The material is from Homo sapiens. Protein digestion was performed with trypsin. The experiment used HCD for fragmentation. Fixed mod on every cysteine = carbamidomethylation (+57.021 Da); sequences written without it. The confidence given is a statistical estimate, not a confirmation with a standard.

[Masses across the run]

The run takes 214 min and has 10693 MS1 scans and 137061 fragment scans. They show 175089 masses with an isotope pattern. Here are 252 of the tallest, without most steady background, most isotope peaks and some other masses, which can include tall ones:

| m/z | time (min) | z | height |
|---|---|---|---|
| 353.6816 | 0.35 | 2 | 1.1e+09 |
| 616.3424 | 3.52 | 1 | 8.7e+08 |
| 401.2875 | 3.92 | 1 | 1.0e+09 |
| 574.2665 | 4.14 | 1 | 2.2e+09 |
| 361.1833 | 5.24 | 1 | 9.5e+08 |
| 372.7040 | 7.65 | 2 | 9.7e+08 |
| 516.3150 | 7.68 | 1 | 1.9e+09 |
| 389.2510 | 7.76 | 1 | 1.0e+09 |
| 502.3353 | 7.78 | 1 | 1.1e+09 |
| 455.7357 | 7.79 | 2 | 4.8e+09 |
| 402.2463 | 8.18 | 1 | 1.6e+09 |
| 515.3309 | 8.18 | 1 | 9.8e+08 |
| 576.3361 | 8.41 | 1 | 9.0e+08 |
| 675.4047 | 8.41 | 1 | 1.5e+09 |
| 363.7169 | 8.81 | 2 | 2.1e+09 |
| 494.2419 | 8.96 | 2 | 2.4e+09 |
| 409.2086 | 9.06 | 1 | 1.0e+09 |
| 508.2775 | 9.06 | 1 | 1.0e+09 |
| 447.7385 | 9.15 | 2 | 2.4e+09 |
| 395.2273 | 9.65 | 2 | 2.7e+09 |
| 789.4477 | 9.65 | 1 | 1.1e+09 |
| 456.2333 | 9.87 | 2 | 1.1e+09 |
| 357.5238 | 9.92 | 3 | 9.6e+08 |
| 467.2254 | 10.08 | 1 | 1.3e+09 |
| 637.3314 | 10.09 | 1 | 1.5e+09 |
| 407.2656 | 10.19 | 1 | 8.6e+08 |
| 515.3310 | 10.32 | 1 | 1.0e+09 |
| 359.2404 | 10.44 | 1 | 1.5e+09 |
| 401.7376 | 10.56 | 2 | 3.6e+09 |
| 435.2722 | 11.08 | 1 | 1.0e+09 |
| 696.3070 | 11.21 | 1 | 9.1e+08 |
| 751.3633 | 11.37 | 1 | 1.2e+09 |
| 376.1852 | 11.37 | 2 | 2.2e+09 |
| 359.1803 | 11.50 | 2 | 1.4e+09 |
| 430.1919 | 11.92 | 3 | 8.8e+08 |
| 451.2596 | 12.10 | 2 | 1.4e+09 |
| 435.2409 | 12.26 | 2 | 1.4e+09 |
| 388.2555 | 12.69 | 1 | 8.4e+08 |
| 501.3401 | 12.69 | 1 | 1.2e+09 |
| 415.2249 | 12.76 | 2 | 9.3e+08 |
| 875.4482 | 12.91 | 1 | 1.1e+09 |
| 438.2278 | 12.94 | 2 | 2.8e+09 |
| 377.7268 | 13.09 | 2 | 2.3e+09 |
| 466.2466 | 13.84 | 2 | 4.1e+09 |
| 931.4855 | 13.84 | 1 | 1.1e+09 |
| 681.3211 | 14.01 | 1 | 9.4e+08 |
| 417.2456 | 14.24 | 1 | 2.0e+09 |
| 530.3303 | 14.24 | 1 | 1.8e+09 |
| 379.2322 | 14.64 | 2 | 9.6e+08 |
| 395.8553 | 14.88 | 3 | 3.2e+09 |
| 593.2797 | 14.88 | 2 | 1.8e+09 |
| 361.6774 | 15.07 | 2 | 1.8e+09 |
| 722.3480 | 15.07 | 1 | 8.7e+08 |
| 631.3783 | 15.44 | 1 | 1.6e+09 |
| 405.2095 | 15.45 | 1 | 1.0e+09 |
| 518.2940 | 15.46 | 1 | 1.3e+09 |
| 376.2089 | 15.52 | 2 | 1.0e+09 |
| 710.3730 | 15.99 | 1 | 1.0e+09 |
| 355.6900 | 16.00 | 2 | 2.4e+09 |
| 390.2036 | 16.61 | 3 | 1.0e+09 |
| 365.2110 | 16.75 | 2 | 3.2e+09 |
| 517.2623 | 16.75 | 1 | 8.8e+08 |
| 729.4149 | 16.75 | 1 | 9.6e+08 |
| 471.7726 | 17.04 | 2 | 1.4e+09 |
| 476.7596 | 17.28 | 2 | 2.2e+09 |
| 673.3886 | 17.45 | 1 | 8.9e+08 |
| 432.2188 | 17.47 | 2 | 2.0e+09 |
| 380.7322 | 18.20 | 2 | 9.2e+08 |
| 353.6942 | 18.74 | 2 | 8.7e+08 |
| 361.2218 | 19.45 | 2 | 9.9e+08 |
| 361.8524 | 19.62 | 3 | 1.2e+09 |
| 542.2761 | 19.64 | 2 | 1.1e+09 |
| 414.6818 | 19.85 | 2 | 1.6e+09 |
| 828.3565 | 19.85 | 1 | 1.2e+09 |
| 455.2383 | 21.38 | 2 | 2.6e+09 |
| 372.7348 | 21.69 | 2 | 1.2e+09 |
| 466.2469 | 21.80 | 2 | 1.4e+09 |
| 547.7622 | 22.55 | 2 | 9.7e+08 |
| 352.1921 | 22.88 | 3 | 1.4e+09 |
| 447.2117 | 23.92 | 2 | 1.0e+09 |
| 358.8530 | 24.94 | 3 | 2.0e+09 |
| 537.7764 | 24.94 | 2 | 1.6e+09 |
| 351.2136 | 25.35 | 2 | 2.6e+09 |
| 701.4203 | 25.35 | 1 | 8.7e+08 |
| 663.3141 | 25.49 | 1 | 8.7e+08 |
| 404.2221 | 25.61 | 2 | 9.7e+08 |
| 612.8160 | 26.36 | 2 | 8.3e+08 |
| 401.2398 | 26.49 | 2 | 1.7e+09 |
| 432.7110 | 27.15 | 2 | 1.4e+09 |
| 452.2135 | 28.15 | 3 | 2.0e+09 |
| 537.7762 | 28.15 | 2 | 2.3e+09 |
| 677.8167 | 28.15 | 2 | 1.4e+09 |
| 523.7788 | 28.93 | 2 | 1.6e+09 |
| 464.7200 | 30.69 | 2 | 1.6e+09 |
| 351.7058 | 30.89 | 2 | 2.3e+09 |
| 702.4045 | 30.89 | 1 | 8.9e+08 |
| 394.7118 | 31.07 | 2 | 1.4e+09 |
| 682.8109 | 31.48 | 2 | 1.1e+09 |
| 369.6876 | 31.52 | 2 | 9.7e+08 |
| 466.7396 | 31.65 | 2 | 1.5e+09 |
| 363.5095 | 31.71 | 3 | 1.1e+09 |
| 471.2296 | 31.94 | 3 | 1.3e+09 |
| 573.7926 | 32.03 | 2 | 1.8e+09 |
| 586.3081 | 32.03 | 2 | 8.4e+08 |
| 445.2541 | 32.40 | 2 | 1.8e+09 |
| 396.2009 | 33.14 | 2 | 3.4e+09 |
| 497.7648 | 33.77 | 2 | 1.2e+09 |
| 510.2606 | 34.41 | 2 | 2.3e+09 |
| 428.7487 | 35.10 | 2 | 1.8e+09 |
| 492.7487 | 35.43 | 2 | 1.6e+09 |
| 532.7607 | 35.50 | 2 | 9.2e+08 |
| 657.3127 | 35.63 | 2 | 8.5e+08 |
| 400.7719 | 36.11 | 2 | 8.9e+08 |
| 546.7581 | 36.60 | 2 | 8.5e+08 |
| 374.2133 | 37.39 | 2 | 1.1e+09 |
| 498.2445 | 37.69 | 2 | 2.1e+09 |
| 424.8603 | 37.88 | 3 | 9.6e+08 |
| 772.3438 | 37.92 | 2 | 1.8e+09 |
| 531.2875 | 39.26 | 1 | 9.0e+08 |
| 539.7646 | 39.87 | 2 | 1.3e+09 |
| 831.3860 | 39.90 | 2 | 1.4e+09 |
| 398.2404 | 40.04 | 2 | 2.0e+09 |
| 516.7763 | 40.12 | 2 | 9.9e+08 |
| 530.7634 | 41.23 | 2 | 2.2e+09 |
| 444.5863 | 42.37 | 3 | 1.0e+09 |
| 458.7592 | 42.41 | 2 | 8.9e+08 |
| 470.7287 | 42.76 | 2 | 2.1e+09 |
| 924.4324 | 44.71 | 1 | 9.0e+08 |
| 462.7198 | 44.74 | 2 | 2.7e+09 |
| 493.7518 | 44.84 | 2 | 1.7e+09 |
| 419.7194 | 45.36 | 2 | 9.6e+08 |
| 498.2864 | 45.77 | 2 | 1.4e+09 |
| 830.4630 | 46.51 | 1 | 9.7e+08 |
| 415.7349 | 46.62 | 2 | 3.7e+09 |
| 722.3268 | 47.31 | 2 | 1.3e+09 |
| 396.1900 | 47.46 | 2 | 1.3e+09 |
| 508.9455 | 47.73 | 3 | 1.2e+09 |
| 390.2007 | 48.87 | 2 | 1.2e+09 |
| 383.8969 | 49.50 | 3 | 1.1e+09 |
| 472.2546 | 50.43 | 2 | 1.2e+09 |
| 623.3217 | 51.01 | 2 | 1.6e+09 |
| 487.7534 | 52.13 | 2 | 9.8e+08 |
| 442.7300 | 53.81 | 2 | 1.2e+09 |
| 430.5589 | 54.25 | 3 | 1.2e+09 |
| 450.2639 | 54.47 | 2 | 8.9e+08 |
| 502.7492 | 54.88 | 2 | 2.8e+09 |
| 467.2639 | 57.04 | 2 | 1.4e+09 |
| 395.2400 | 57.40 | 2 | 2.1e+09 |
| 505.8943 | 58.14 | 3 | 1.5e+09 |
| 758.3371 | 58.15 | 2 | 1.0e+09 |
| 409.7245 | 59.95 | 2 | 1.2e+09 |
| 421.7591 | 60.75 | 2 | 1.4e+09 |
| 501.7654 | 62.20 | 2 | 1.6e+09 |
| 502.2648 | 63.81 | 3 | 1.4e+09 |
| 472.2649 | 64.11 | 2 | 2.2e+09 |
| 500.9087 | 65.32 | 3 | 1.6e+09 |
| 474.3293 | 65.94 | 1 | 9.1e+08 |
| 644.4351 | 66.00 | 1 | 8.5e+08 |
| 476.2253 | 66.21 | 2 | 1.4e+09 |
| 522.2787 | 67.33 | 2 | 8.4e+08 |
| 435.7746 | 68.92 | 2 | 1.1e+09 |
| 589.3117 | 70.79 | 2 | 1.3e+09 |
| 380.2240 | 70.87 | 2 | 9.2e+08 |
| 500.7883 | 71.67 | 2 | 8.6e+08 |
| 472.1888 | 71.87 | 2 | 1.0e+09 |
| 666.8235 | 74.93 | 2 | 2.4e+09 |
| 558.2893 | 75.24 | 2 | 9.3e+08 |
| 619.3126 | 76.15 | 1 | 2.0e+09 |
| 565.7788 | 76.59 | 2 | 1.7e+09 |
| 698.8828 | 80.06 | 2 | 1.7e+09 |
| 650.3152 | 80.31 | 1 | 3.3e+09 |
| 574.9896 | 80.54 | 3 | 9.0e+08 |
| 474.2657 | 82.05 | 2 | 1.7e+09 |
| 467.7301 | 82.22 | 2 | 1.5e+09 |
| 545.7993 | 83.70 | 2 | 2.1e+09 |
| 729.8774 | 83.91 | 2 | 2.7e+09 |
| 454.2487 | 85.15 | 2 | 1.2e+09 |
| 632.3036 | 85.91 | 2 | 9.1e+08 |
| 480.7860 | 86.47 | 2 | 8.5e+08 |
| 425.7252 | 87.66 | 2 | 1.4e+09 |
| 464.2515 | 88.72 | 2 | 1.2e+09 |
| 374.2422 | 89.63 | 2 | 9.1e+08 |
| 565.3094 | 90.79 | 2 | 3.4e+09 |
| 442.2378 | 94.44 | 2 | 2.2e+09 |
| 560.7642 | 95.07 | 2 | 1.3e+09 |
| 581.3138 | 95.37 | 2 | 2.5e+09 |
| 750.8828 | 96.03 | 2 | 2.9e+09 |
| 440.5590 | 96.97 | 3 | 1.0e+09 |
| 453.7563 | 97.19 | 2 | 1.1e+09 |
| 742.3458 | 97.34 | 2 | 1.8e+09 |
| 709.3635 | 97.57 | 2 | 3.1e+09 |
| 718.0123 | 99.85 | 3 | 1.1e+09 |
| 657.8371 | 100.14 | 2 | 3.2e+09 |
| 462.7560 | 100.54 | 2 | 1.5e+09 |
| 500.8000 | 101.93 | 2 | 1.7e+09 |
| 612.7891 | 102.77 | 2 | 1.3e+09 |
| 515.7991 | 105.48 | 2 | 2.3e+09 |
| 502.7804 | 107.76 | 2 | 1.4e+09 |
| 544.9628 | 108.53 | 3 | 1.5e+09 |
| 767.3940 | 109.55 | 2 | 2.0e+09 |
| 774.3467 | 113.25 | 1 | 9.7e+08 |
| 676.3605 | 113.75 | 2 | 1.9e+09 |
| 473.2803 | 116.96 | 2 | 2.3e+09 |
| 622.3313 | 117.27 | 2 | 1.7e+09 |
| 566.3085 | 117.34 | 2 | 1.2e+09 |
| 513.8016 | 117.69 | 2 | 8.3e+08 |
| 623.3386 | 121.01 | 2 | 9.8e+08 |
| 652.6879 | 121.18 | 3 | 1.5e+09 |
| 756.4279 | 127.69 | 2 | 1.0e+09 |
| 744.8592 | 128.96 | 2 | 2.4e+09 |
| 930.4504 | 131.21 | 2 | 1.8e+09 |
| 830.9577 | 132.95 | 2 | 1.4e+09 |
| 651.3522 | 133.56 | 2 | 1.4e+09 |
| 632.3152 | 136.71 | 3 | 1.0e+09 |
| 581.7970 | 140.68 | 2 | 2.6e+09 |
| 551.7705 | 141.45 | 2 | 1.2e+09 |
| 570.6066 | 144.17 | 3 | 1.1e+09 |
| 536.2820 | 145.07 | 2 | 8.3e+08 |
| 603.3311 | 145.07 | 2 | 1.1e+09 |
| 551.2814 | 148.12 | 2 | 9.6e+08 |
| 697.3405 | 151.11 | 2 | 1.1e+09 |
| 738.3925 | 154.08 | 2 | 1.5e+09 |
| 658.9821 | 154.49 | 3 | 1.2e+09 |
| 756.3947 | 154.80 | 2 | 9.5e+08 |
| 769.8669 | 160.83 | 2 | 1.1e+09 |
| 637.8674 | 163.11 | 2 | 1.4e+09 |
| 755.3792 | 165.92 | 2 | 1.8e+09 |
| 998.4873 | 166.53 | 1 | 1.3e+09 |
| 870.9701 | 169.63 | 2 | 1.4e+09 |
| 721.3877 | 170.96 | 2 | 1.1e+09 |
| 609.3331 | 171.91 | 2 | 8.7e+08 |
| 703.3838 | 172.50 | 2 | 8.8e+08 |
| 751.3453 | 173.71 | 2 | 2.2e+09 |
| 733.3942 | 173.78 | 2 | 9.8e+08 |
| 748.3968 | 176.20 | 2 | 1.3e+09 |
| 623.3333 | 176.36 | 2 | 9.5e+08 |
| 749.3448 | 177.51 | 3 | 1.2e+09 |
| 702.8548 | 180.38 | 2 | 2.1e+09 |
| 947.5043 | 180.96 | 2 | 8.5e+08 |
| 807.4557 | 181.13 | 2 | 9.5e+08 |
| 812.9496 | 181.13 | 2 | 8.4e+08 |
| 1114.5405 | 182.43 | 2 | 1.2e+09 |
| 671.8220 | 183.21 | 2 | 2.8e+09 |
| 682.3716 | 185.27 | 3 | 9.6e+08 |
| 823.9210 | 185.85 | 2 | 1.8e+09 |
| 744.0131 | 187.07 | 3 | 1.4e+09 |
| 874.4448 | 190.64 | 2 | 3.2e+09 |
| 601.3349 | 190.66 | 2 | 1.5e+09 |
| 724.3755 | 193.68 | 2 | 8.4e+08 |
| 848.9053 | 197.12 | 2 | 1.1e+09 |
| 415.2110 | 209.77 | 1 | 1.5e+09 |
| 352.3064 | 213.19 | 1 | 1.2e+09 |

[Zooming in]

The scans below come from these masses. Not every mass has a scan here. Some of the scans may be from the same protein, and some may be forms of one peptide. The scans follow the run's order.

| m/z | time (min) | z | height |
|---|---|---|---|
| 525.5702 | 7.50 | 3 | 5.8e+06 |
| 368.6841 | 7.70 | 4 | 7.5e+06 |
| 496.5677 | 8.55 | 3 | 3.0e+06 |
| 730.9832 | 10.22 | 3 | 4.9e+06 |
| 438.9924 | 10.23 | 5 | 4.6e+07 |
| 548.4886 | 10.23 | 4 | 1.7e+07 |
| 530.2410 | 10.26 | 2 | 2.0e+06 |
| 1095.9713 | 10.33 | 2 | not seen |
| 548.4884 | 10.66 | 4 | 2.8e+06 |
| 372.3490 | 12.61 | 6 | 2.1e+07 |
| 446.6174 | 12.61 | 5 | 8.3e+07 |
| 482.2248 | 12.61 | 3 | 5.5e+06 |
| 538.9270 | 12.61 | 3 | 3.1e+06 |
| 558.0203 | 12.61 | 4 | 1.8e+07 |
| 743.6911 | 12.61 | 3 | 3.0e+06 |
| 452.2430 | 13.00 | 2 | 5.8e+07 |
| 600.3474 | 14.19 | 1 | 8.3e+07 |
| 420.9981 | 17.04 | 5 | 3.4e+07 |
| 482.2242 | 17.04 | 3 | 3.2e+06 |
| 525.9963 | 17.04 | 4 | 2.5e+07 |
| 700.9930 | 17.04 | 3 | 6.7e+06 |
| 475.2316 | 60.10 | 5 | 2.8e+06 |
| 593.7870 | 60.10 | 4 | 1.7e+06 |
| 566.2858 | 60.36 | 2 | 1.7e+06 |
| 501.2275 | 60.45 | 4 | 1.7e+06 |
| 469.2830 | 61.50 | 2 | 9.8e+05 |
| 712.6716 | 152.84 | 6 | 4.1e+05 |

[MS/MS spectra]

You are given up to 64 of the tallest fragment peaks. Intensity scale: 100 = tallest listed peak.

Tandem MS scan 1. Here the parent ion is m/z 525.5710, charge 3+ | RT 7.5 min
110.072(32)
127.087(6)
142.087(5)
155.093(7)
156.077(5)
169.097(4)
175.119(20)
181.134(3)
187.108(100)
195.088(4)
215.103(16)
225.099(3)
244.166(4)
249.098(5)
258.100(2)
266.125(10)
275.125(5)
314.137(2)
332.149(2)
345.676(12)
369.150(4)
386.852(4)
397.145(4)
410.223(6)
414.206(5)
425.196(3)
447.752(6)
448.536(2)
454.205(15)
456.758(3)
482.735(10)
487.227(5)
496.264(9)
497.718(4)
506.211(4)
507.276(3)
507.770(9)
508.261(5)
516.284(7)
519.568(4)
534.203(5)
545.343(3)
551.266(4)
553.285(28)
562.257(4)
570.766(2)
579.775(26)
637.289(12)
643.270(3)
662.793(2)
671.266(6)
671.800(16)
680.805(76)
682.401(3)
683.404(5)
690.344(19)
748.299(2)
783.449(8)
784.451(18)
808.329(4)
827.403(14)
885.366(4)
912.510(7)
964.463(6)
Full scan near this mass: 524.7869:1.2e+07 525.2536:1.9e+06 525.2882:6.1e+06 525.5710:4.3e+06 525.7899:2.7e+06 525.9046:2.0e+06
ID: DVSDGHHHHGPSHR 0.99
From: Sarcoplasmic reticulum histidine-rich calcium-binding protein (HRC, P23327)
Fragment ions: [(110.07, "immonium H"), (175.12, "y1"), (187.11, "a2"), (195.09, "internal-GH"), (215.10, "b2"), (225.10, "internal-SH"), (275.13, "internal-HH"), (332.15, "internal-GHH"), (345.68, "y6^2+"), (397.15, "internal-SDGH"), (414.21, "y7^2+"), (425.20, "y11^3+"), (454.21, "y12^3+"), (482.74, "y8^2+"), (487.23, "y13^3+"), (496.26, "y4"), (519.57, "p-18^3+"), (551.27, "y9^2+"), (553.29, "y5"), (570.77, "y10-18^2+"), (579.78, "y10^2+"), (637.29, "y11^2+"), (671.80, "y12-18^2+"), (680.81, "y12^2+"), (690.34, "y6"), (748.30, "b7"), (827.40, "y7"), (885.37, "b8"), (964.46, "y8")]

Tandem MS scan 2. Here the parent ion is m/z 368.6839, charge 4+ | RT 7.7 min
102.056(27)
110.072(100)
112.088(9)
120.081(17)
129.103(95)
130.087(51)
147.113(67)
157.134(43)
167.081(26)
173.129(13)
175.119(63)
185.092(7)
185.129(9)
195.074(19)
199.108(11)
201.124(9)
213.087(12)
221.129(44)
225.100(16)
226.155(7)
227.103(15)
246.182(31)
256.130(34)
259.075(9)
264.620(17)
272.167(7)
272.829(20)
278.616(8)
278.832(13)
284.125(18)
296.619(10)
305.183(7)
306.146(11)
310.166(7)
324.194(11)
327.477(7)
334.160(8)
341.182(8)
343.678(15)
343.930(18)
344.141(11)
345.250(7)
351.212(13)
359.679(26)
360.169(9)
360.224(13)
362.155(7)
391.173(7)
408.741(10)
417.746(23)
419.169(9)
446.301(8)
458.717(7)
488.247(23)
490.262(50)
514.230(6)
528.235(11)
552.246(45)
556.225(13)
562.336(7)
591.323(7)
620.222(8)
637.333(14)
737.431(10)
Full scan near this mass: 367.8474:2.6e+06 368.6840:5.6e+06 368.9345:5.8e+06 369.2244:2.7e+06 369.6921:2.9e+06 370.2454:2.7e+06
ID: EM(+15.99)SHHPPGHTVVK 0.99
From: Sarcoplasmic reticulum histidine-rich calcium-binding protein (HRC, P23327)
Fragment ions: [(102.06, "a1"), (110.07, "immonium H"), (129.10, "y1-18"), (130.09, "y1-17"), (147.11, "y1"), (173.13, "y3^2+"), (213.09, "b2-64"), (246.18, "y2"), (259.08, "b2-18"), (278.83, "y8^3+"), (345.25, "y3"), (362.16, "internal-SHH"), (408.74, "y8-18^2+"), (417.75, "y8^2+"), (446.30, "y4"), (591.32, "internal-PGHTVV"), (620.22, "b5-18"), (737.43, "y7")]

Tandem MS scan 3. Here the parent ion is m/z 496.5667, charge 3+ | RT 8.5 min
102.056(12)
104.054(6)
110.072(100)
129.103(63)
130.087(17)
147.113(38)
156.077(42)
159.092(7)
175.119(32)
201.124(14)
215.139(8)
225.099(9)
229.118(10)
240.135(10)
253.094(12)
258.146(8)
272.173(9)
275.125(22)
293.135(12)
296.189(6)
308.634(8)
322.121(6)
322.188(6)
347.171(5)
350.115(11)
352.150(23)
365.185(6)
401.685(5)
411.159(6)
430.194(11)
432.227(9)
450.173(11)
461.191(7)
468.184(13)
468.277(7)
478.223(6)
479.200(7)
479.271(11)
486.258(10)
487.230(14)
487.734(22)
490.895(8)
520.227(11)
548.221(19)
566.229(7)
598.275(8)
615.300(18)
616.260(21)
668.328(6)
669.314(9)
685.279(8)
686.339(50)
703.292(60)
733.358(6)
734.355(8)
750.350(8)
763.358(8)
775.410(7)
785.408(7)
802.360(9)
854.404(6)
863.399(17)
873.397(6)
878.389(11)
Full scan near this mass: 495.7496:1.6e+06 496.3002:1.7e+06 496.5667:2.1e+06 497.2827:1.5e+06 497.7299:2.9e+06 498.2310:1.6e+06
ID: KEEVEAVSGEHHH 0.99
From: Sarcoplasmic reticulum histidine-rich calcium-binding protein (HRC, P23327)
Fragment ions: [(102.06, "immonium E"), (110.07, "immonium H"), (156.08, "y1"), (201.12, "internal-EV-28"), (229.12, "internal-EV"), (240.14, "b2-18"), (258.15, "b2"), (275.13, "y2-18"), (293.14, "y2"), (308.63, "y5^2+"), (352.15, "y6^2+"), (401.69, "y7^2+"), (430.19, "y3"), (461.19, "internal-GEHH"), (486.26, "b4"), (490.90, "p-17^3+"), (615.30, "b5"), (616.26, "y5"), (668.33, "b6-18"), (669.31, "b6-17"), (685.28, "y6-18"), (686.34, "b6"), (703.29, "y6"), (785.41, "b7"), (802.36, "y7"), (873.40, "y8")]

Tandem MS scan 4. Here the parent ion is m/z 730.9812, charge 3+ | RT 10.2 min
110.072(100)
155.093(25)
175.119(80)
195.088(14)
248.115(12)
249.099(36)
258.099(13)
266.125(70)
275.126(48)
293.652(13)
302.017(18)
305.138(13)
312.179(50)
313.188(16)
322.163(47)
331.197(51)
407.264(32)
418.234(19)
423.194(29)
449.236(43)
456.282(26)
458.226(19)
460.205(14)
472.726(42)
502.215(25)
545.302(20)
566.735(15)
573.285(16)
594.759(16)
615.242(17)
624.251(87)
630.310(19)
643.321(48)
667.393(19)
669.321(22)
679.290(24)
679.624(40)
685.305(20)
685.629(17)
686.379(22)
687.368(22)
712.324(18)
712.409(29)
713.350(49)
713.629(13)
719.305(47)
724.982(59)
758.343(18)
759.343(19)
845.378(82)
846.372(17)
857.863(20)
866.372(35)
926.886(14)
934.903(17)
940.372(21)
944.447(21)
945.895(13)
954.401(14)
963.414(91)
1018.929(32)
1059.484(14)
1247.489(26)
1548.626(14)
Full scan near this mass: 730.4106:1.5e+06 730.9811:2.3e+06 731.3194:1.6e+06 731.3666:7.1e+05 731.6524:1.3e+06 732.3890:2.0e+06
ID: HQGHGIEEDEDVSDGHHHR 0.99
From: Sarcoplasmic reticulum histidine-rich calcium-binding protein (HRC, P23327)
Fragment ions: [(110.07, "immonium H"), (175.12, "y1"), (195.09, "internal-GH"), (248.12, "b2-18"), (249.10, "b2-17"), (266.13, "b2"), (275.13, "internal-HH"), (293.65, "y4^2+"), (305.14, "b3-18"), (312.18, "y2"), (322.16, "y5^2+"), (423.19, "y7^2+"), (449.24, "y3"), (460.21, "b4"), (472.73, "y8^2+"), (502.22, "b9^2+"), (566.74, "b10^2+"), (594.76, "y10^2+"), (615.24, "b11-18^2+"), (624.25, "b11^2+"), (630.31, "b6"), (643.32, "y5"), (724.98, "p-18^3+"), (758.34, "y6"), (759.34, "b7"), (845.38, "y7"), (857.86, "y15-17^2+"), (866.37, "y15^2+"), (934.90, "y16^2+"), (940.37, "b17^2+"), (944.45, "y8"), (954.40, "y17-18^2+"), (963.41, "y17^2+"), (1018.93, "y18-17^2+"), (1059.48, "y9"), (1247.49, "b11"), (1548.63, "b14")]

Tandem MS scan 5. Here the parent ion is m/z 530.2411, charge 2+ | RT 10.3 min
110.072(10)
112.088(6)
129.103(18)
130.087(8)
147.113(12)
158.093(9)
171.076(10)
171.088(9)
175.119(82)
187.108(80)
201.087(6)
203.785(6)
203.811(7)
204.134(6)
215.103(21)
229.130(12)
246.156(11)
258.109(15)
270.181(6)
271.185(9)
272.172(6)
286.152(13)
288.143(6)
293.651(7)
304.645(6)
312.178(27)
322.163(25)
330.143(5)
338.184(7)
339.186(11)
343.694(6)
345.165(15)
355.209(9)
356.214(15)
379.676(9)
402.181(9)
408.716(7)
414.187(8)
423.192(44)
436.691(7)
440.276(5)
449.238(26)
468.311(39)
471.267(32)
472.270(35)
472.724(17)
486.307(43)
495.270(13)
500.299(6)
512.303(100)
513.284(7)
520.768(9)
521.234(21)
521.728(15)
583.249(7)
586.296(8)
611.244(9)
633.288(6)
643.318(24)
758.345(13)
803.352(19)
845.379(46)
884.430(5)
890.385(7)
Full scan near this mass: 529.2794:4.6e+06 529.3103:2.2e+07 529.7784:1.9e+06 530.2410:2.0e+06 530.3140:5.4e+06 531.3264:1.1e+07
Against scan 4, this peptide measures about 1131.45 Da lighter. Shared peaks include scan 4's y3, y4^2+, y5, y5^2+, y6, y7, y7^2+ and y8^2+.
ID: DVSDGHHHR 0.99
From: Sarcoplasmic reticulum histidine-rich calcium-binding protein (HRC, P23327)
Fragment ions: [(110.07, "immonium H"), (112.09, "immonium R-17"), (158.09, "y1-17"), (175.12, "y1"), (187.11, "a2"), (215.10, "b2"), (293.65, "y4^2+"), (312.18, "y2"), (322.16, "y5^2+"), (379.68, "y6^2+"), (414.19, "y7-18^2+"), (423.19, "y7^2+"), (449.24, "y3"), (472.72, "y8^2+"), (521.23, "p-18^2+"), (521.73, "p-17^2+"), (583.25, "a6"), (586.30, "y4"), (611.24, "b6"), (643.32, "y5"), (758.35, "y6"), (845.38, "y7")]

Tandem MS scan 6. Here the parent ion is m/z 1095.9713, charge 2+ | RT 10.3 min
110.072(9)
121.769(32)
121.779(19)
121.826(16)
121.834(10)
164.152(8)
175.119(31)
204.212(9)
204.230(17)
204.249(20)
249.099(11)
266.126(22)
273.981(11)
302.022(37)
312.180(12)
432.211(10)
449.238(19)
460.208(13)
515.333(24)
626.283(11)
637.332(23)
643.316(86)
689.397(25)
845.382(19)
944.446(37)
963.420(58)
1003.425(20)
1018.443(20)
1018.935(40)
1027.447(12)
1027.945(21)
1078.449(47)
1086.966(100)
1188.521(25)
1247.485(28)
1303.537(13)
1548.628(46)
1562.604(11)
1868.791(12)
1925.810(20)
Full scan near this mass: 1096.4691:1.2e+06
The same neutral mass as scan 4, in a different charge state and at about the same time. The peaks in common include scan 4's b14, y1, y2, y3, y5, y7, y8 and y17^2+.
ID: HQGHGIEEDEDVSDGHHHR 0.99
From: Sarcoplasmic reticulum histidine-rich calcium-binding protein (HRC, P23327)
Fragment ions: [(110.07, "immonium H"), (175.12, "y1"), (249.10, "b2-17"), (266.13, "b2"), (312.18, "y2"), (432.21, "y3-17"), (449.24, "y3"), (460.21, "b4"), (626.28, "y5-17"), (643.32, "y5"), (845.38, "y7"), (944.45, "y8"), (963.42, "y17^2+"), (1003.43, "b9"), (1018.44, "y18-18^2+"), (1018.94, "y18-17^2+"), (1027.45, "y18^2+"), (1027.95, "y18^2+ iso1"), (1086.97, "p-18^2+"), (1188.52, "y10"), (1247.49, "b11"), (1303.54, "y11"), (1548.63, "b14"), (1868.79, "y16"), (1925.81, "y17")]

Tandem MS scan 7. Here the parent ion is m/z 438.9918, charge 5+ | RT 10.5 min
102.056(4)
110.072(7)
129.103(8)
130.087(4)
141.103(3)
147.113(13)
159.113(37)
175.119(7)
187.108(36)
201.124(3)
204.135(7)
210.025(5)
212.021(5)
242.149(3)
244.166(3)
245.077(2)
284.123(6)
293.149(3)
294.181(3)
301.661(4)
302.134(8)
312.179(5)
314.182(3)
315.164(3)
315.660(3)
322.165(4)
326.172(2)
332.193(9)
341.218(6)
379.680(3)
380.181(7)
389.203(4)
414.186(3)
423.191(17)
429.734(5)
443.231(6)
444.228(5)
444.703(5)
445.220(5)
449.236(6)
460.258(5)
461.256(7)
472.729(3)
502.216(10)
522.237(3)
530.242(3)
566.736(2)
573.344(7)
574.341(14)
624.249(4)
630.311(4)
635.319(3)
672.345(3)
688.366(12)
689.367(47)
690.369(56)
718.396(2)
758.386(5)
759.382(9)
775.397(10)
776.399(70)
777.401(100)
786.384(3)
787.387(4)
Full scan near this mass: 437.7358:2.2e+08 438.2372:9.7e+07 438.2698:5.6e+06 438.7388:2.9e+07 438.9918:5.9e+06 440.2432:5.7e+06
Same neutral mass as scan 4, at another charge and at about the same time. The peaks in common include scan 4's b10^2+, b11^2+, y1, y2, y3, y5^2+, y7^2+ and y8^2+.
ID: HQGHGIEEDEDVSDGHHHR 0.90
From: Sarcoplasmic reticulum histidine-rich calcium-binding protein (HRC, P23327)
Fragment ions: [(102.06, "immonium E"), (110.07, "immonium H"), (175.12, "y1"), (312.18, "y2"), (315.66, "b6^2+"), (322.17, "y5^2+"), (379.68, "y6^2+"), (380.18, "b7^2+"), (414.19, "y7-18^2+"), (423.19, "y7^2+"), (444.70, "b8^2+"), (449.24, "y3"), (472.73, "y8^2+"), (502.22, "b9^2+"), (530.24, "y9^2+"), (566.74, "b10^2+"), (624.25, "b11^2+"), (630.31, "b6")]
Probable second peptide in the scan: VSDLQQGK [z=2] - y1 147.11, b2 187.11, y2 204.14, b3 302.13, y3 332.19, y6 688.37, y7 775.40

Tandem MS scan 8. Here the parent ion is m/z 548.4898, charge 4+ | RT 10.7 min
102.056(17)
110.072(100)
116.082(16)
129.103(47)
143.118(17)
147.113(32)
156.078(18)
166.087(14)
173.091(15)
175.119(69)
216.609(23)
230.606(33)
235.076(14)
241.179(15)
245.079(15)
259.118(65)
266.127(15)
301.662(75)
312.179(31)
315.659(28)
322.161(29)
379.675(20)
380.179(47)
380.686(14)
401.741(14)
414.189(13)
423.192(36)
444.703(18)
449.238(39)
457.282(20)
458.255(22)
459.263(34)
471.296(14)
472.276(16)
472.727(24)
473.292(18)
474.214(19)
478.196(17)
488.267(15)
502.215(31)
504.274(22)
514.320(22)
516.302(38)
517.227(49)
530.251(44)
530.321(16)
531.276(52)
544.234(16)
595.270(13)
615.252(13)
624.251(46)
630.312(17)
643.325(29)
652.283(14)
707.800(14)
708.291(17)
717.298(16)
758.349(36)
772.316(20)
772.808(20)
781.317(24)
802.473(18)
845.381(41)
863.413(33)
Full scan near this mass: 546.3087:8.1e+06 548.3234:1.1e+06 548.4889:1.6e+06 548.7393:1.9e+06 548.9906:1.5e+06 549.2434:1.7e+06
Same neutral mass as scan 6, at another charge and at about the same time. The peaks in common include scan 6's b2, y1, y2, y3, y5 and y7.
ID: HQGHGIEEDEDVSDGHHHR 0.99
From: Sarcoplasmic reticulum histidine-rich calcium-binding protein (HRC, P23327)
Fragment ions: [(102.06, "immonium E"), (110.07, "immonium H"), (175.12, "y1"), (216.61, "y3-17^2+"), (230.61, "b4^2+"), (245.08, "internal-ED"), (259.12, "b5^2+"), (266.13, "b2"), (312.18, "y2"), (315.66, "b6^2+"), (322.16, "y5^2+"), (379.68, "y6^2+"), (380.18, "b7^2+"), (414.19, "y7-18^2+"), (423.19, "y7^2+"), (444.70, "b8^2+"), (449.24, "y3"), (472.73, "y8^2+"), (478.20, "y12^3+"), (502.22, "b9^2+"), (517.23, "b5"), (544.23, "p-17^4+"), (615.25, "b11-18^2+"), (624.25, "b11^2+"), (630.31, "b6"), (643.33, "y5"), (652.28, "y11^2+"), (707.80, "y12-18^2+"), (708.29, "b13-18^2+"), (717.30, "b13^2+"), (758.35, "y6"), (772.32, "y13-18^2+"), (772.81, "y13-17^2+"), (781.32, "y13^2+"), (845.38, "y7")]

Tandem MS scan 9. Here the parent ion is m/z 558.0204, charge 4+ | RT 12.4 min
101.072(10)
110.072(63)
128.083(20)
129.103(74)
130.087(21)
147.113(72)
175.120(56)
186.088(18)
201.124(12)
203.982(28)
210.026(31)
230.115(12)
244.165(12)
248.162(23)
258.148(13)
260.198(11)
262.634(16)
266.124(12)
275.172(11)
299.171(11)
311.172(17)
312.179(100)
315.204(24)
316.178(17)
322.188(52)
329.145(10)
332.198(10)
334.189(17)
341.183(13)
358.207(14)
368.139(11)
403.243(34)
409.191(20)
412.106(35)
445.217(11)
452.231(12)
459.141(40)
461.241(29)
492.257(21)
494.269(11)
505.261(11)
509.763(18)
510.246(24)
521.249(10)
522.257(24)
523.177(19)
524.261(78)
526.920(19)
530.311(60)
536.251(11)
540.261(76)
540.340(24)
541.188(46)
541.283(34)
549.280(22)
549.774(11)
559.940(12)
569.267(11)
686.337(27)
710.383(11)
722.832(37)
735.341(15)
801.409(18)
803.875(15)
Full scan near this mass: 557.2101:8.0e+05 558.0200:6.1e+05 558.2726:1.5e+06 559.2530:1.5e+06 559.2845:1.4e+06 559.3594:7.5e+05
Against scan 3, the neutral mass is about 741.37 Da heavier. The peaks in common include that scan's b2 and b6. Shifted by that mass, divided by the ion's charge: that scan's y6^2+ to 722.83 (y12^2+ here).
ID: KEEVEAVSGEHHHHVPDHR 0.90
From: Sarcoplasmic reticulum histidine-rich calcium-binding protein (HRC, P23327)
Fragment ions: [(110.07, "immonium H"), (175.12, "y1"), (258.15, "b2"), (262.63, "y4^2+"), (312.18, "y2"), (334.19, "internal-HVP"), (409.19, "y3-18"), (521.25, "b10-17^2+"), (524.26, "y4"), (536.25, "b14^3+"), (569.27, "b15^3+"), (686.34, "b6"), (722.83, "y12^2+"), (735.34, "b13^2+"), (803.88, "b14^2+")]

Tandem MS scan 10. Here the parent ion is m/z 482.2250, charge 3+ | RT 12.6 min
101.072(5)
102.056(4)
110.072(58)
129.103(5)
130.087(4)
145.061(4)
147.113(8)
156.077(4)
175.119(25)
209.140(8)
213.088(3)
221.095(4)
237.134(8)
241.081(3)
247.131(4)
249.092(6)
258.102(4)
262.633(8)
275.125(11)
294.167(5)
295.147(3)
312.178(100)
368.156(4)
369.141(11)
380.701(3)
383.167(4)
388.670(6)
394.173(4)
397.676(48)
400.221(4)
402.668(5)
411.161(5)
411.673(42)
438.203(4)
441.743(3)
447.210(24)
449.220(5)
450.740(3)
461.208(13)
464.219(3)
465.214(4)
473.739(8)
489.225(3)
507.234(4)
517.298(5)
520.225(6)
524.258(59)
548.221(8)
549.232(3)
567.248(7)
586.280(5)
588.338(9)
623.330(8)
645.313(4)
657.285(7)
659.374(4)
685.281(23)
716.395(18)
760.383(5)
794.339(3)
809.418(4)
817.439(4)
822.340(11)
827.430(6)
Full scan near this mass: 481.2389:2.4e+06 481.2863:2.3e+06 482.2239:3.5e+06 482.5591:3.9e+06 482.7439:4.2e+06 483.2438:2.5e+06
Against scan 9, this peptide measures about 784.40 Da lighter. The two peak together, so the shorter may have broken off the longer in the ion source. The peaks in common include that scan's y1, y2, y4 and y4^2+. Moved by the same mass, divided by the ion's charge: scan 9's b14^2+ to 411.67 (b7^2+ here).
ID: SGEHHHHVPDHR 0.99
From: Sarcoplasmic reticulum histidine-rich calcium-binding protein (HRC, P23327)
Fragment ions: [(102.06, "immonium E"), (110.07, "immonium H"), (145.06, "b2"), (175.12, "y1"), (209.14, "internal-HV-28"), (213.09, "internal-PD"), (237.13, "internal-HV"), (247.13, "internal-HH-28"), (262.63, "y4^2+"), (275.13, "internal-HH"), (294.17, "y2-18"), (312.18, "y2"), (383.17, "a4"), (402.67, "b7-18^2+"), (411.16, "b4"), (411.67, "b7^2+"), (461.21, "b8^2+"), (507.23, "y4-17"), (520.23, "a5"), (524.26, "y4"), (548.22, "b5"), (567.25, "b10^2+"), (586.28, "y9^2+"), (623.33, "y5"), (657.29, "a6"), (685.28, "b6"), (760.38, "y6"), (794.34, "a7"), (822.34, "b7")]

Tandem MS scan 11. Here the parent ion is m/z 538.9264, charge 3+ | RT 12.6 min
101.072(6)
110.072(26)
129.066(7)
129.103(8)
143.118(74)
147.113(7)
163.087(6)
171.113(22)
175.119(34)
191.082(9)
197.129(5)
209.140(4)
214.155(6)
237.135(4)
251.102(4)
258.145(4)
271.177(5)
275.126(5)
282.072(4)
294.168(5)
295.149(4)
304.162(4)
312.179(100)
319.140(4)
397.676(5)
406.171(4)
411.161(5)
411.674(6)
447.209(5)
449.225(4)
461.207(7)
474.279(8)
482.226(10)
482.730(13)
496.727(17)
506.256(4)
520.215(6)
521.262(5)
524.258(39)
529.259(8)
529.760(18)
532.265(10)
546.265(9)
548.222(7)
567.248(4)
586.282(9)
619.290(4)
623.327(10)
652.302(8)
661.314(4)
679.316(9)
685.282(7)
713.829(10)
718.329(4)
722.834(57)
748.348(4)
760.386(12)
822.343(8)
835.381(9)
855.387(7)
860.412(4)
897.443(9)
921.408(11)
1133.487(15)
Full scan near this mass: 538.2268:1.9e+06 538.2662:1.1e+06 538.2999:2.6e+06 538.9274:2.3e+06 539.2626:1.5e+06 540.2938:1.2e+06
Relative to scan 10, the neutral mass is about 170.10 Da heavier. The two peak together, so the shorter may have broken off the longer in the ion source. Recurring here: that scan's y1, y2, y4, y5, y6 and y9^2+. Shifted by that mass, divided by the ion's charge: that scan's b5 to 718.33 (b7 here), b6 to 855.39 (b8 here), b7^2+ to 496.73 (b9^2+ here), b8^2+ to 546.27 (b10^2+ here), b10^2+ to 652.30 (b12^2+ here).
ID: AVSGEHHHHVPDHR 0.99
From: Sarcoplasmic reticulum histidine-rich calcium-binding protein (HRC, P23327)
Fragment ions: [(110.07, "immonium H"), (143.12, "a2"), (171.11, "b2"), (175.12, "y1"), (197.13, "internal-VP"), (209.14, "internal-HV-28"), (237.14, "internal-HV"), (258.15, "b3"), (275.13, "internal-HH"), (294.17, "y2-18"), (295.15, "y2-17"), (312.18, "y2"), (411.16, "internal-SGEH"), (449.23, "y7^2+"), (482.23, "y12^3+"), (496.73, "b9^2+"), (524.26, "y4"), (546.27, "b10^2+"), (586.28, "y9^2+"), (623.33, "y5"), (652.30, "b12^2+"), (679.32, "y11^2+"), (713.83, "y12-18^2+"), (718.33, "b7"), (722.83, "y12^2+"), (760.39, "y6"), (855.39, "b8"), (897.44, "y7")]

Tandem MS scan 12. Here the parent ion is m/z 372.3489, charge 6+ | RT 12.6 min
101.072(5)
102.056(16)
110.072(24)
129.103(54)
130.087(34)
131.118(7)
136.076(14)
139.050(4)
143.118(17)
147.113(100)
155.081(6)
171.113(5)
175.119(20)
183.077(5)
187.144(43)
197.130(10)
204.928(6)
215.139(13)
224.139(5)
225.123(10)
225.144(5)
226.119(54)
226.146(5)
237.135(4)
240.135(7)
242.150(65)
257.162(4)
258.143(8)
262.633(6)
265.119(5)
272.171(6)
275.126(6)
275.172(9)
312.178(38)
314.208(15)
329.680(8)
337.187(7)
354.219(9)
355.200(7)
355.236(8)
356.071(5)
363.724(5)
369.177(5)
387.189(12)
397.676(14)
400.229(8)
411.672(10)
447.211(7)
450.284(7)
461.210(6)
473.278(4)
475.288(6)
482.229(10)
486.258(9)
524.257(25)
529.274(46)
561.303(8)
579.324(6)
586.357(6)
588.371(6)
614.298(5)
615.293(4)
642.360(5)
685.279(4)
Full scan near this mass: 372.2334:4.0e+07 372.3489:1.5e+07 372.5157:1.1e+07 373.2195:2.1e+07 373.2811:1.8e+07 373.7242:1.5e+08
The same neutral mass as scan 9, in a different charge state and at about the same time. Shared peaks include that scan's b2, y1, y2, y4 and y4^2+.
ID: KEEVEAVSGEHHHHVPDHR 0.90
From: Sarcoplasmic reticulum histidine-rich calcium-binding protein (HRC, P23327)
Fragment ions: [(102.06, "immonium E"), (110.07, "immonium H"), (175.12, "y1"), (240.14, "b2-18"), (258.14, "b2"), (262.63, "y4^2+"), (312.18, "y2"), (369.18, "b3-18"), (387.19, "b3"), (482.23, "y12^3+"), (486.26, "b4"), (524.26, "y4"), (615.29, "b5")]

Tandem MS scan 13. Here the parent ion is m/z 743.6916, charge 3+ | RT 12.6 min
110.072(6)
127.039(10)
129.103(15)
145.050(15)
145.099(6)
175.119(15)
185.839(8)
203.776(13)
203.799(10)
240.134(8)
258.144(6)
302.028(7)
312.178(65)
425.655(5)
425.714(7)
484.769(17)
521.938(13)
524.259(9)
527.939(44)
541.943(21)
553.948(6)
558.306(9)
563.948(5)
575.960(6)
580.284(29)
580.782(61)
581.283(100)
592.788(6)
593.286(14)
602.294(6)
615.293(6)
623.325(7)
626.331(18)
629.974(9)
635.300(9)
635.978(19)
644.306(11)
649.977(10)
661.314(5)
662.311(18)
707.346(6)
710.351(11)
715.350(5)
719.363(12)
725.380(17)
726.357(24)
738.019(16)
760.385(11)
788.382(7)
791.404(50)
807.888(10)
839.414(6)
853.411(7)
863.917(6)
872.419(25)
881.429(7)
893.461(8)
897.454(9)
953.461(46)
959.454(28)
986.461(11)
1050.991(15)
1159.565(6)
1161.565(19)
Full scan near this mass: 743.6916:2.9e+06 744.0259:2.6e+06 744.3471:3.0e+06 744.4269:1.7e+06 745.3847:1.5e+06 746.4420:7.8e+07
Same neutral mass as scan 9, at another charge and at about the same time. Shared peaks include scan 9's b2, y1, y2 and y4.
ID: KEEVEAVSGEHHHHVPDHR 0.99
From: Sarcoplasmic reticulum histidine-rich calcium-binding protein (HRC, P23327)
Fragment ions: [(110.07, "immonium H"), (175.12, "y1"), (240.13, "b2-18"), (258.14, "b2"), (312.18, "y2"), (524.26, "y4"), (615.29, "b5"), (623.33, "y5"), (738.02, "p-17^3+"), (760.39, "y6"), (807.89, "y14^2+"), (853.41, "b15^2+"), (872.42, "b8"), (897.45, "y7"), (959.45, "b17^2+"), (986.46, "y17^2+"), (1050.99, "y18^2+")]

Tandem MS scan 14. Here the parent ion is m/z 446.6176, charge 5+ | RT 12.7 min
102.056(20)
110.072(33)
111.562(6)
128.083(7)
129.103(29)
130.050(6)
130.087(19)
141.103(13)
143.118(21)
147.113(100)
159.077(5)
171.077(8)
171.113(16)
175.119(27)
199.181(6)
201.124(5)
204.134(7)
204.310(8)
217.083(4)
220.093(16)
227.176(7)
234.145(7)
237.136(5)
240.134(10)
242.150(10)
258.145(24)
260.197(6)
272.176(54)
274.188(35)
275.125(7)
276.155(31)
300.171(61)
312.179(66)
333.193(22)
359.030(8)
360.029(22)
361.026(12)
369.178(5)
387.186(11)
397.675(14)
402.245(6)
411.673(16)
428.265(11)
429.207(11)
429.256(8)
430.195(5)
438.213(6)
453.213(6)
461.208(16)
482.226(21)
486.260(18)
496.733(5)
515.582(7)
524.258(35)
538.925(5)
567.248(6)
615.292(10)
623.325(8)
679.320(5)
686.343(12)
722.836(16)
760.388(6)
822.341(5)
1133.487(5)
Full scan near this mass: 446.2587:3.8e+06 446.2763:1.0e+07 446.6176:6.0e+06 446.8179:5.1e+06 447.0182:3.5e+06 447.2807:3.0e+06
The same neutral mass as scan 9, at another charge and at about the same time. Recurring here: scan 9's b2, b6, y1, y2, y4 and y12^2+.
ID: KEEVEAVSGEHHHHVPDHR 0.99
From: Sarcoplasmic reticulum histidine-rich calcium-binding protein (HRC, P23327)
Fragment ions: [(102.06, "immonium E"), (110.07, "immonium H"), (175.12, "y1"), (240.13, "b2-18"), (258.15, "b2"), (312.18, "y2"), (369.18, "b3-18"), (387.19, "b3"), (453.21, "y11^3+"), (482.23, "y12^3+"), (486.26, "b4"), (524.26, "y4"), (538.93, "y14^3+"), (615.29, "b5"), (623.33, "y5"), (679.32, "y11^2+"), (686.34, "b6"), (722.84, "y12^2+"), (760.39, "y6")]

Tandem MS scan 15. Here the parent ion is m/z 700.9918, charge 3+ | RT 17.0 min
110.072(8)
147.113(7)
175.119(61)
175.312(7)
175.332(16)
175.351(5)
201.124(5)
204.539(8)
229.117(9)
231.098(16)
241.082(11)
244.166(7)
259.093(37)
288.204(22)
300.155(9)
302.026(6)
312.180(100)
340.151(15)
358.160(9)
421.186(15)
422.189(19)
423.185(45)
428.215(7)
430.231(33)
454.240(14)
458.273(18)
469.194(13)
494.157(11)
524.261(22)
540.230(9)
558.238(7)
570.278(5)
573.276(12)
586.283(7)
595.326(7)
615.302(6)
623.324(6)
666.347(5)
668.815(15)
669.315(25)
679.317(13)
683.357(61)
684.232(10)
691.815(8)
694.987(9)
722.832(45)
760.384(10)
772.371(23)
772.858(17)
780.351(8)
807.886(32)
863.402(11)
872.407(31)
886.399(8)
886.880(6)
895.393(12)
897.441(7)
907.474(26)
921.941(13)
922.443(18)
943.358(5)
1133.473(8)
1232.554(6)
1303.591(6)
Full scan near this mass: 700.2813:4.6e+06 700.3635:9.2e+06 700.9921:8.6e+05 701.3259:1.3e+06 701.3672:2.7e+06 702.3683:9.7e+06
Compared with scan 12, the neutral mass is about 128.10 Da lighter. The peaks in common include that scan's y1, y2 and y4. Moved by the same mass: scan 12's b3 to 259.09 (b2 here), b4 to 358.16 (b3 here).
ID: EEVEAVSGEHHHHVPDHR 0.99
From: Sarcoplasmic reticulum histidine-rich calcium-binding protein (HRC, P23327)
Fragment ions: [(110.07, "immonium H"), (175.12, "y1"), (201.12, "internal-EV-28"), (229.12, "internal-EV"), (231.10, "a2"), (241.08, "b2-18"), (259.09, "b2"), (300.16, "internal-VEA"), (312.18, "y2"), (340.15, "b3-18"), (358.16, "b3"), (469.19, "b4-18"), (524.26, "y4"), (540.23, "b5-18"), (558.24, "b5"), (586.28, "y9^2+"), (623.32, "y5"), (679.32, "y11^2+"), (694.99, "p-18^3+"), (722.83, "y12^2+"), (760.38, "y6"), (772.37, "y13^2+"), (780.35, "b14-18^2+"), (807.89, "y14^2+"), (863.40, "y15-18^2+"), (872.41, "y15^2+"), (886.40, "b16-18^2+"), (895.39, "b16^2+"), (897.44, "y7"), (921.94, "y16^2+"), (922.44, "y16^2+ iso1")]

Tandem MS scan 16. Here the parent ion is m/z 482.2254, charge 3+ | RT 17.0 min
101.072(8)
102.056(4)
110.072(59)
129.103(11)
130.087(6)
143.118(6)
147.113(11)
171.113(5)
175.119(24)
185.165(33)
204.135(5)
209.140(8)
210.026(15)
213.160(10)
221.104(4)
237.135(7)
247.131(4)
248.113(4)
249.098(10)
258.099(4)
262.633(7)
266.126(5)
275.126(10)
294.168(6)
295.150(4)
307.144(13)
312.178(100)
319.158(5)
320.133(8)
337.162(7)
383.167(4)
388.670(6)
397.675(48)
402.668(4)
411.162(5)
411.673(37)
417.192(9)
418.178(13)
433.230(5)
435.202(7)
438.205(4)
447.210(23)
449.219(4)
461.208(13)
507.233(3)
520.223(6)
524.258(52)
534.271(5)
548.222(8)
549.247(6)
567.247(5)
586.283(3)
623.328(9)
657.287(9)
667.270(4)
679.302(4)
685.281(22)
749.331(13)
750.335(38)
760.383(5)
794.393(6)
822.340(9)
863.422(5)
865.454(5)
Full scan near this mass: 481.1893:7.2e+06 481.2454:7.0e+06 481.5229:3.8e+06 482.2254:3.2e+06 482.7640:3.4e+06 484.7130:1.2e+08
Same precursor as scan 10, but 4 min later. Shared peaks include that scan's b10^2+, y1, y2, y4, y4^2+, y5, y6 and y9^2+.
ID: SGEHHHHVPDHR 0.99
From: Sarcoplasmic reticulum histidine-rich calcium-binding protein (HRC, P23327)
Fragment ions: [(102.06, "immonium E"), (110.07, "immonium H"), (175.12, "y1"), (209.14, "internal-HV-28"), (237.14, "internal-HV"), (247.13, "internal-HH-28"), (262.63, "y4^2+"), (275.13, "internal-HH"), (294.17, "y2-18"), (295.15, "y2-17"), (312.18, "y2"), (383.17, "a4"), (402.67, "b7-18^2+"), (411.16, "b4"), (411.67, "b7^2+"), (461.21, "b8^2+"), (507.23, "y4-17"), (520.22, "a5"), (524.26, "y4"), (548.22, "b5"), (549.25, "internal-HHHH"), (567.25, "b10^2+"), (586.28, "y9^2+"), (623.33, "y5"), (657.29, "a6"), (667.27, "b6-18"), (685.28, "b6"), (760.38, "y6"), (822.34, "b7")]

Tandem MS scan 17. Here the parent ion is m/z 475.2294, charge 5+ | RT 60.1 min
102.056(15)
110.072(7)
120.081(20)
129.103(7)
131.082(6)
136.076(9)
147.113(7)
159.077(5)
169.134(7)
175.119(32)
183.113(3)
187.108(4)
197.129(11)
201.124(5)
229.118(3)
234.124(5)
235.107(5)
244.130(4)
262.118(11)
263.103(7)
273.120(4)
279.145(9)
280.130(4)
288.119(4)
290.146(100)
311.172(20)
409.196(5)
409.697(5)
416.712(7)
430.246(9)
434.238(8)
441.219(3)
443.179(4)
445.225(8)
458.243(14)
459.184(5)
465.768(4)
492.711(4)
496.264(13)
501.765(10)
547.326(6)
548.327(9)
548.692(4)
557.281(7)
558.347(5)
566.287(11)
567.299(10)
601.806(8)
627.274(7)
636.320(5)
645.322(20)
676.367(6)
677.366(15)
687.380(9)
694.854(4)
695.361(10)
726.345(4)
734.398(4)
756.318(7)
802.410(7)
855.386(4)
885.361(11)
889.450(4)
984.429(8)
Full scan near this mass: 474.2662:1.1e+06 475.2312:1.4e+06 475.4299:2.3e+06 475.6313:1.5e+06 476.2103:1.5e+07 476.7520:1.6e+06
ID: VPREEDEEVSAELGHQAPSHR 0.99
From: Sarcoplasmic reticulum histidine-rich calcium-binding protein (HRC, P23327)
Fragment ions: [(102.06, "immonium E"), (110.07, "immonium H"), (169.13, "a2"), (175.12, "y1"), (197.13, "b2"), (288.12, "internal-SAE"), (416.71, "y7^2+"), (445.23, "y8^2+"), (496.26, "y4"), (501.77, "y9^2+"), (557.28, "y10-18^2+"), (566.29, "y10^2+"), (567.30, "y5"), (601.81, "y11^2+"), (627.27, "internal-PREED"), (636.32, "y12-18^2+"), (645.32, "y12^2+"), (694.85, "y13^2+"), (695.36, "y6"), (726.35, "b6"), (756.32, "internal-PREEDE"), (855.39, "b7"), (984.43, "b8")]

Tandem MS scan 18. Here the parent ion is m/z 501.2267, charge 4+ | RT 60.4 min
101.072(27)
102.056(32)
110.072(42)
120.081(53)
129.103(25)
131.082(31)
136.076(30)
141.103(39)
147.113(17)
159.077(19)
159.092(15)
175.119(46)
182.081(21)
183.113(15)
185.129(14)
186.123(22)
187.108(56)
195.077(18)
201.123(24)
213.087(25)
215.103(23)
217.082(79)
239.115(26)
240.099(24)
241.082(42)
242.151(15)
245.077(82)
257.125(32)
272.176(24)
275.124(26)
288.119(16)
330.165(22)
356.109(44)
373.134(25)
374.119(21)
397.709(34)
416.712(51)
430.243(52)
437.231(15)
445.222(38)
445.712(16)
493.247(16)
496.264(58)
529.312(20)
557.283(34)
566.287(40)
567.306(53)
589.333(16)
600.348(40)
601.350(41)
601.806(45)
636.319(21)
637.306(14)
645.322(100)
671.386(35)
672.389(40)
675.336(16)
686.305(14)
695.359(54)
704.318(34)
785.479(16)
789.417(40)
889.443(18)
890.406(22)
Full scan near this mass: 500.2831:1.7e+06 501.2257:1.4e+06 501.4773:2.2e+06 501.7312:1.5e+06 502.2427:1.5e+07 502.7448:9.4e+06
ID: EEDEE(-18.01)VSAELGHQAPSHR 0.30 or EEDE(-18.01)EVSAELGHQAPSHR 0.30 or EEDEEVS(-18.01)AELGHQAPSHR 0.15 or EED(-18.01)EEVSAELGHQAPSHR 0.05
The doubt is over which residue is modified.
From: Sarcoplasmic reticulum histidine-rich calcium-binding protein (HRC, P23327)
Fragment ions (first sequence): [(101.07, "immonium Q"), (102.06, "a1"), (110.07, "immonium H"), (175.12, "y1"), (241.08, "b2-18"), (288.12, "internal-SAE"), (356.11, "b3-18"), (374.12, "b3"), (416.71, "y7^2+"), (445.22, "y8^2+"), (493.25, "y9-17^2+"), (496.26, "y4"), (557.28, "y10-18^2+"), (566.29, "y10^2+"), (567.31, "y5"), (601.81, "y11^2+"), (636.32, "y12-18^2+"), (645.32, "y12^2+"), (695.36, "y6"), (889.44, "y8")]

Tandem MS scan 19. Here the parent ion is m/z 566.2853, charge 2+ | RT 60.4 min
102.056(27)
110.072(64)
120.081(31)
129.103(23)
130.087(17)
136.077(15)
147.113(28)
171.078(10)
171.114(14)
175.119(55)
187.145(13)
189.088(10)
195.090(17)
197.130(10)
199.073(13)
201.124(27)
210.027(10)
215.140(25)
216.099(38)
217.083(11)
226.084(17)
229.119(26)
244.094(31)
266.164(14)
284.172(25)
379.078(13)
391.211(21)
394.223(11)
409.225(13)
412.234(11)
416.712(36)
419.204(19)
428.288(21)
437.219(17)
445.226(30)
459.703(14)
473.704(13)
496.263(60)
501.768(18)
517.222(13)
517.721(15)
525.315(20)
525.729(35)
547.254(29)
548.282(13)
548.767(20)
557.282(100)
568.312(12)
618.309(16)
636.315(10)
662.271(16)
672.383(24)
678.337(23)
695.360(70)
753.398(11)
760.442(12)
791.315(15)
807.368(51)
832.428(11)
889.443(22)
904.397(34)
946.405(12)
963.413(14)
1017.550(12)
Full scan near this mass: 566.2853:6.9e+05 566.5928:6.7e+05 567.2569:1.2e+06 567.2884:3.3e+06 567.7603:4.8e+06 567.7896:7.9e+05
Relative to scan 17, this peptide measures about 1240.55 Da lighter. The peaks in common include scan 17's y1, y4, y6, y7^2+, y8^2+ and y9^2+.
ID: ELGHQAPSHR 0.99
From: Sarcoplasmic reticulum histidine-rich calcium-binding protein (HRC, P23327)
Fragment ions: [(102.06, "a1"), (110.07, "immonium H"), (171.11, "internal-LG"), (175.12, "y1"), (195.09, "internal-GH"), (215.14, "a2"), (409.23, "a4"), (416.71, "y7^2+"), (419.20, "b4-18"), (437.22, "b4"), (445.23, "y8^2+"), (496.26, "y4"), (501.77, "y9^2+"), (557.28, "p-18^2+"), (618.31, "b6-18"), (636.32, "b6"), (678.34, "y6-17"), (695.36, "y6"), (832.43, "y7"), (889.44, "y8")]

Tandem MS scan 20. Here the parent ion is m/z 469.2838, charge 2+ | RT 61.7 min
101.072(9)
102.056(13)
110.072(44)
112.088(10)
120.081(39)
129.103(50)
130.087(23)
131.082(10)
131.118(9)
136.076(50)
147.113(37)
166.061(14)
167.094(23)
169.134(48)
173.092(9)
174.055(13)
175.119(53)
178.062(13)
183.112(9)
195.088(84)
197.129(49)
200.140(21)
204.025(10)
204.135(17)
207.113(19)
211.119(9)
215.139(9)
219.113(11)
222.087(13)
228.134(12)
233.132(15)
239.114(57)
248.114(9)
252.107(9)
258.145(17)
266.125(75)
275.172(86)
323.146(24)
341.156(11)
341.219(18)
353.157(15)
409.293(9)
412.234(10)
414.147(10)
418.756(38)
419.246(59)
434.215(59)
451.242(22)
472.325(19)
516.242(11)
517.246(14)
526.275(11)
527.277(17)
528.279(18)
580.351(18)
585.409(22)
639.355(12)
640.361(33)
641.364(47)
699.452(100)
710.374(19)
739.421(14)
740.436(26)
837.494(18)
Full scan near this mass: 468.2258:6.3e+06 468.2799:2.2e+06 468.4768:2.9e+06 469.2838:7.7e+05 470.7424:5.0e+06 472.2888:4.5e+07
ID: THNIALLR 0.99
From: Propionyl-CoA carboxylase alpha chain, mitochondrial (PCCA, P05165)
Fragment ions: [(110.07, "immonium H"), (112.09, "immonium R-17"), (175.12, "y1"), (211.12, "a2"), (239.11, "b2"), (353.16, "b3"), (418.76, "y7^2+"), (472.33, "y4"), (585.41, "y5"), (699.45, "y6")]

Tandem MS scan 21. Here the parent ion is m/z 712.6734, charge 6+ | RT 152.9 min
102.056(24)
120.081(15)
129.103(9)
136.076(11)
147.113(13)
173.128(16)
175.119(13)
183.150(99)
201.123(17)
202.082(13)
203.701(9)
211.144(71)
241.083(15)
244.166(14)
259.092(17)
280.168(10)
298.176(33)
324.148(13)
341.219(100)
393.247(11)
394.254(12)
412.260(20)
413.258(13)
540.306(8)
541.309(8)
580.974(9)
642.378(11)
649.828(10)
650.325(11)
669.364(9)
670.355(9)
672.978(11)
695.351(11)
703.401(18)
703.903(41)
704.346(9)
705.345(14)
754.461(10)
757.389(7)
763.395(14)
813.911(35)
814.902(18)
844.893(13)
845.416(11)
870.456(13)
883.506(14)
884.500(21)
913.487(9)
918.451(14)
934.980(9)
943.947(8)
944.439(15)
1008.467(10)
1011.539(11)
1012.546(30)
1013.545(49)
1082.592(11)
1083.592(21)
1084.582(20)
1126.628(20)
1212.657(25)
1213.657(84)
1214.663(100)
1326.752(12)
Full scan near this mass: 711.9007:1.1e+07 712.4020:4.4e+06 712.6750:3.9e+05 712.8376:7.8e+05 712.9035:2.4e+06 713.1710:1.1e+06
ID: WHQGPQHVHHGLVDEEEEEEEITVQFGHYVASHQPR 0.90
From: Sarcoplasmic reticulum histidine-rich calcium-binding protein (HRC, P23327)
Fragment ions: [(102.06, "immonium E"), (120.08, "immonium F"), (136.08, "immonium Y"), (175.12, "y1"), (324.15, "b2"), (649.83, "y11^2+"), (650.33, "y11^2+ iso1"), (705.35, "y12-17^2+"), (757.39, "b13^2+"), (763.40, "y13^2+"), (813.91, "y14^2+"), (814.90, "b14^2+"), (870.46, "y15^2+"), (934.98, "y16^2+"), (943.95, "b16^2+"), (1008.47, "b17^2+")]

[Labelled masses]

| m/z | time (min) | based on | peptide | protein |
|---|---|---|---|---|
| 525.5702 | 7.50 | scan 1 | DVSDGHHHHGPSHR | HRC |
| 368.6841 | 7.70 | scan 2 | EM(+15.99)SHHPPGHTVVK | HRC |
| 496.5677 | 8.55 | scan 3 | KEEVEAVSGEHHH | HRC |
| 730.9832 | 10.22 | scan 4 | HQGHGIEEDEDVSDGHHHR | HRC |
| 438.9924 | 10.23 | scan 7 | HQGHGIEEDEDVSDGHHHR | HRC |
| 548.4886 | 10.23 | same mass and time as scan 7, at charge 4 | HQGHGIEEDEDVSDGHHHR | HRC |
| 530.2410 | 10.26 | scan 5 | DVSDGHHHR | HRC |
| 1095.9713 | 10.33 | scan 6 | HQGHGIEEDEDVSDGHHHR | HRC |
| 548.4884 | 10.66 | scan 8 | HQGHGIEEDEDVSDGHHHR | HRC |
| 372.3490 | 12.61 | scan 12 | KEEVEAVSGEHHHHVPDHR | HRC |
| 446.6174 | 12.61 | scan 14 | KEEVEAVSGEHHHHVPDHR | HRC |
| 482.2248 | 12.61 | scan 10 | SGEHHHHVPDHR | HRC |
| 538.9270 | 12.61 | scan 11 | AVSGEHHHHVPDHR | HRC |
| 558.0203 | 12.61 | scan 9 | KEEVEAVSGEHHHHVPDHR | HRC |
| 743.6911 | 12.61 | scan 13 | KEEVEAVSGEHHHHVPDHR | HRC |
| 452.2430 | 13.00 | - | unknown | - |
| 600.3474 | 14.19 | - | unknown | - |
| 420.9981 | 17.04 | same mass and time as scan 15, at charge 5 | EEVEAVSGEHHHHVPDHR | HRC |
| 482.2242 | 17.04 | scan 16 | SGEHHHHVPDHR | HRC |
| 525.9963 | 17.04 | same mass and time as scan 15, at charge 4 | EEVEAVSGEHHHHVPDHR | HRC |
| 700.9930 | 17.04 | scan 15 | EEVEAVSGEHHHHVPDHR | HRC |
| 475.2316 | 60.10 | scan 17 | VPREEDEEVSAELGHQAPSHR | HRC |
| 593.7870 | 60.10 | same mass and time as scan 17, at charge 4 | VPREEDEEVSAELGHQAPSHR | HRC |
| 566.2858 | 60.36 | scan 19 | ELGHQAPSHR | HRC |
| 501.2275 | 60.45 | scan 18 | EEDEE(-18.01)VSAELGHQAPSHR (site uncertain) | HRC |
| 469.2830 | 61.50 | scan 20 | THNIALLR | PCCA |
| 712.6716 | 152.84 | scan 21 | WHQGPQHVHHGLVDEEEEEEEITVQFGHYVASHQPR | HRC |

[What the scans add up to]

- Scans 1, 2, 3, 4, 5, 6, 7, 8, 9, 10, 11, 12, 13, 14, 15, 16, 17, 18, 19 and 21: 13 peptides of Sarcoplasmic reticulum histidine-rich calcium-binding protein (HRC, P23327). These scans cover residues 226-239, 273-291, 326-344, 362-397, 422-442 and 460-472 of its 699 residues.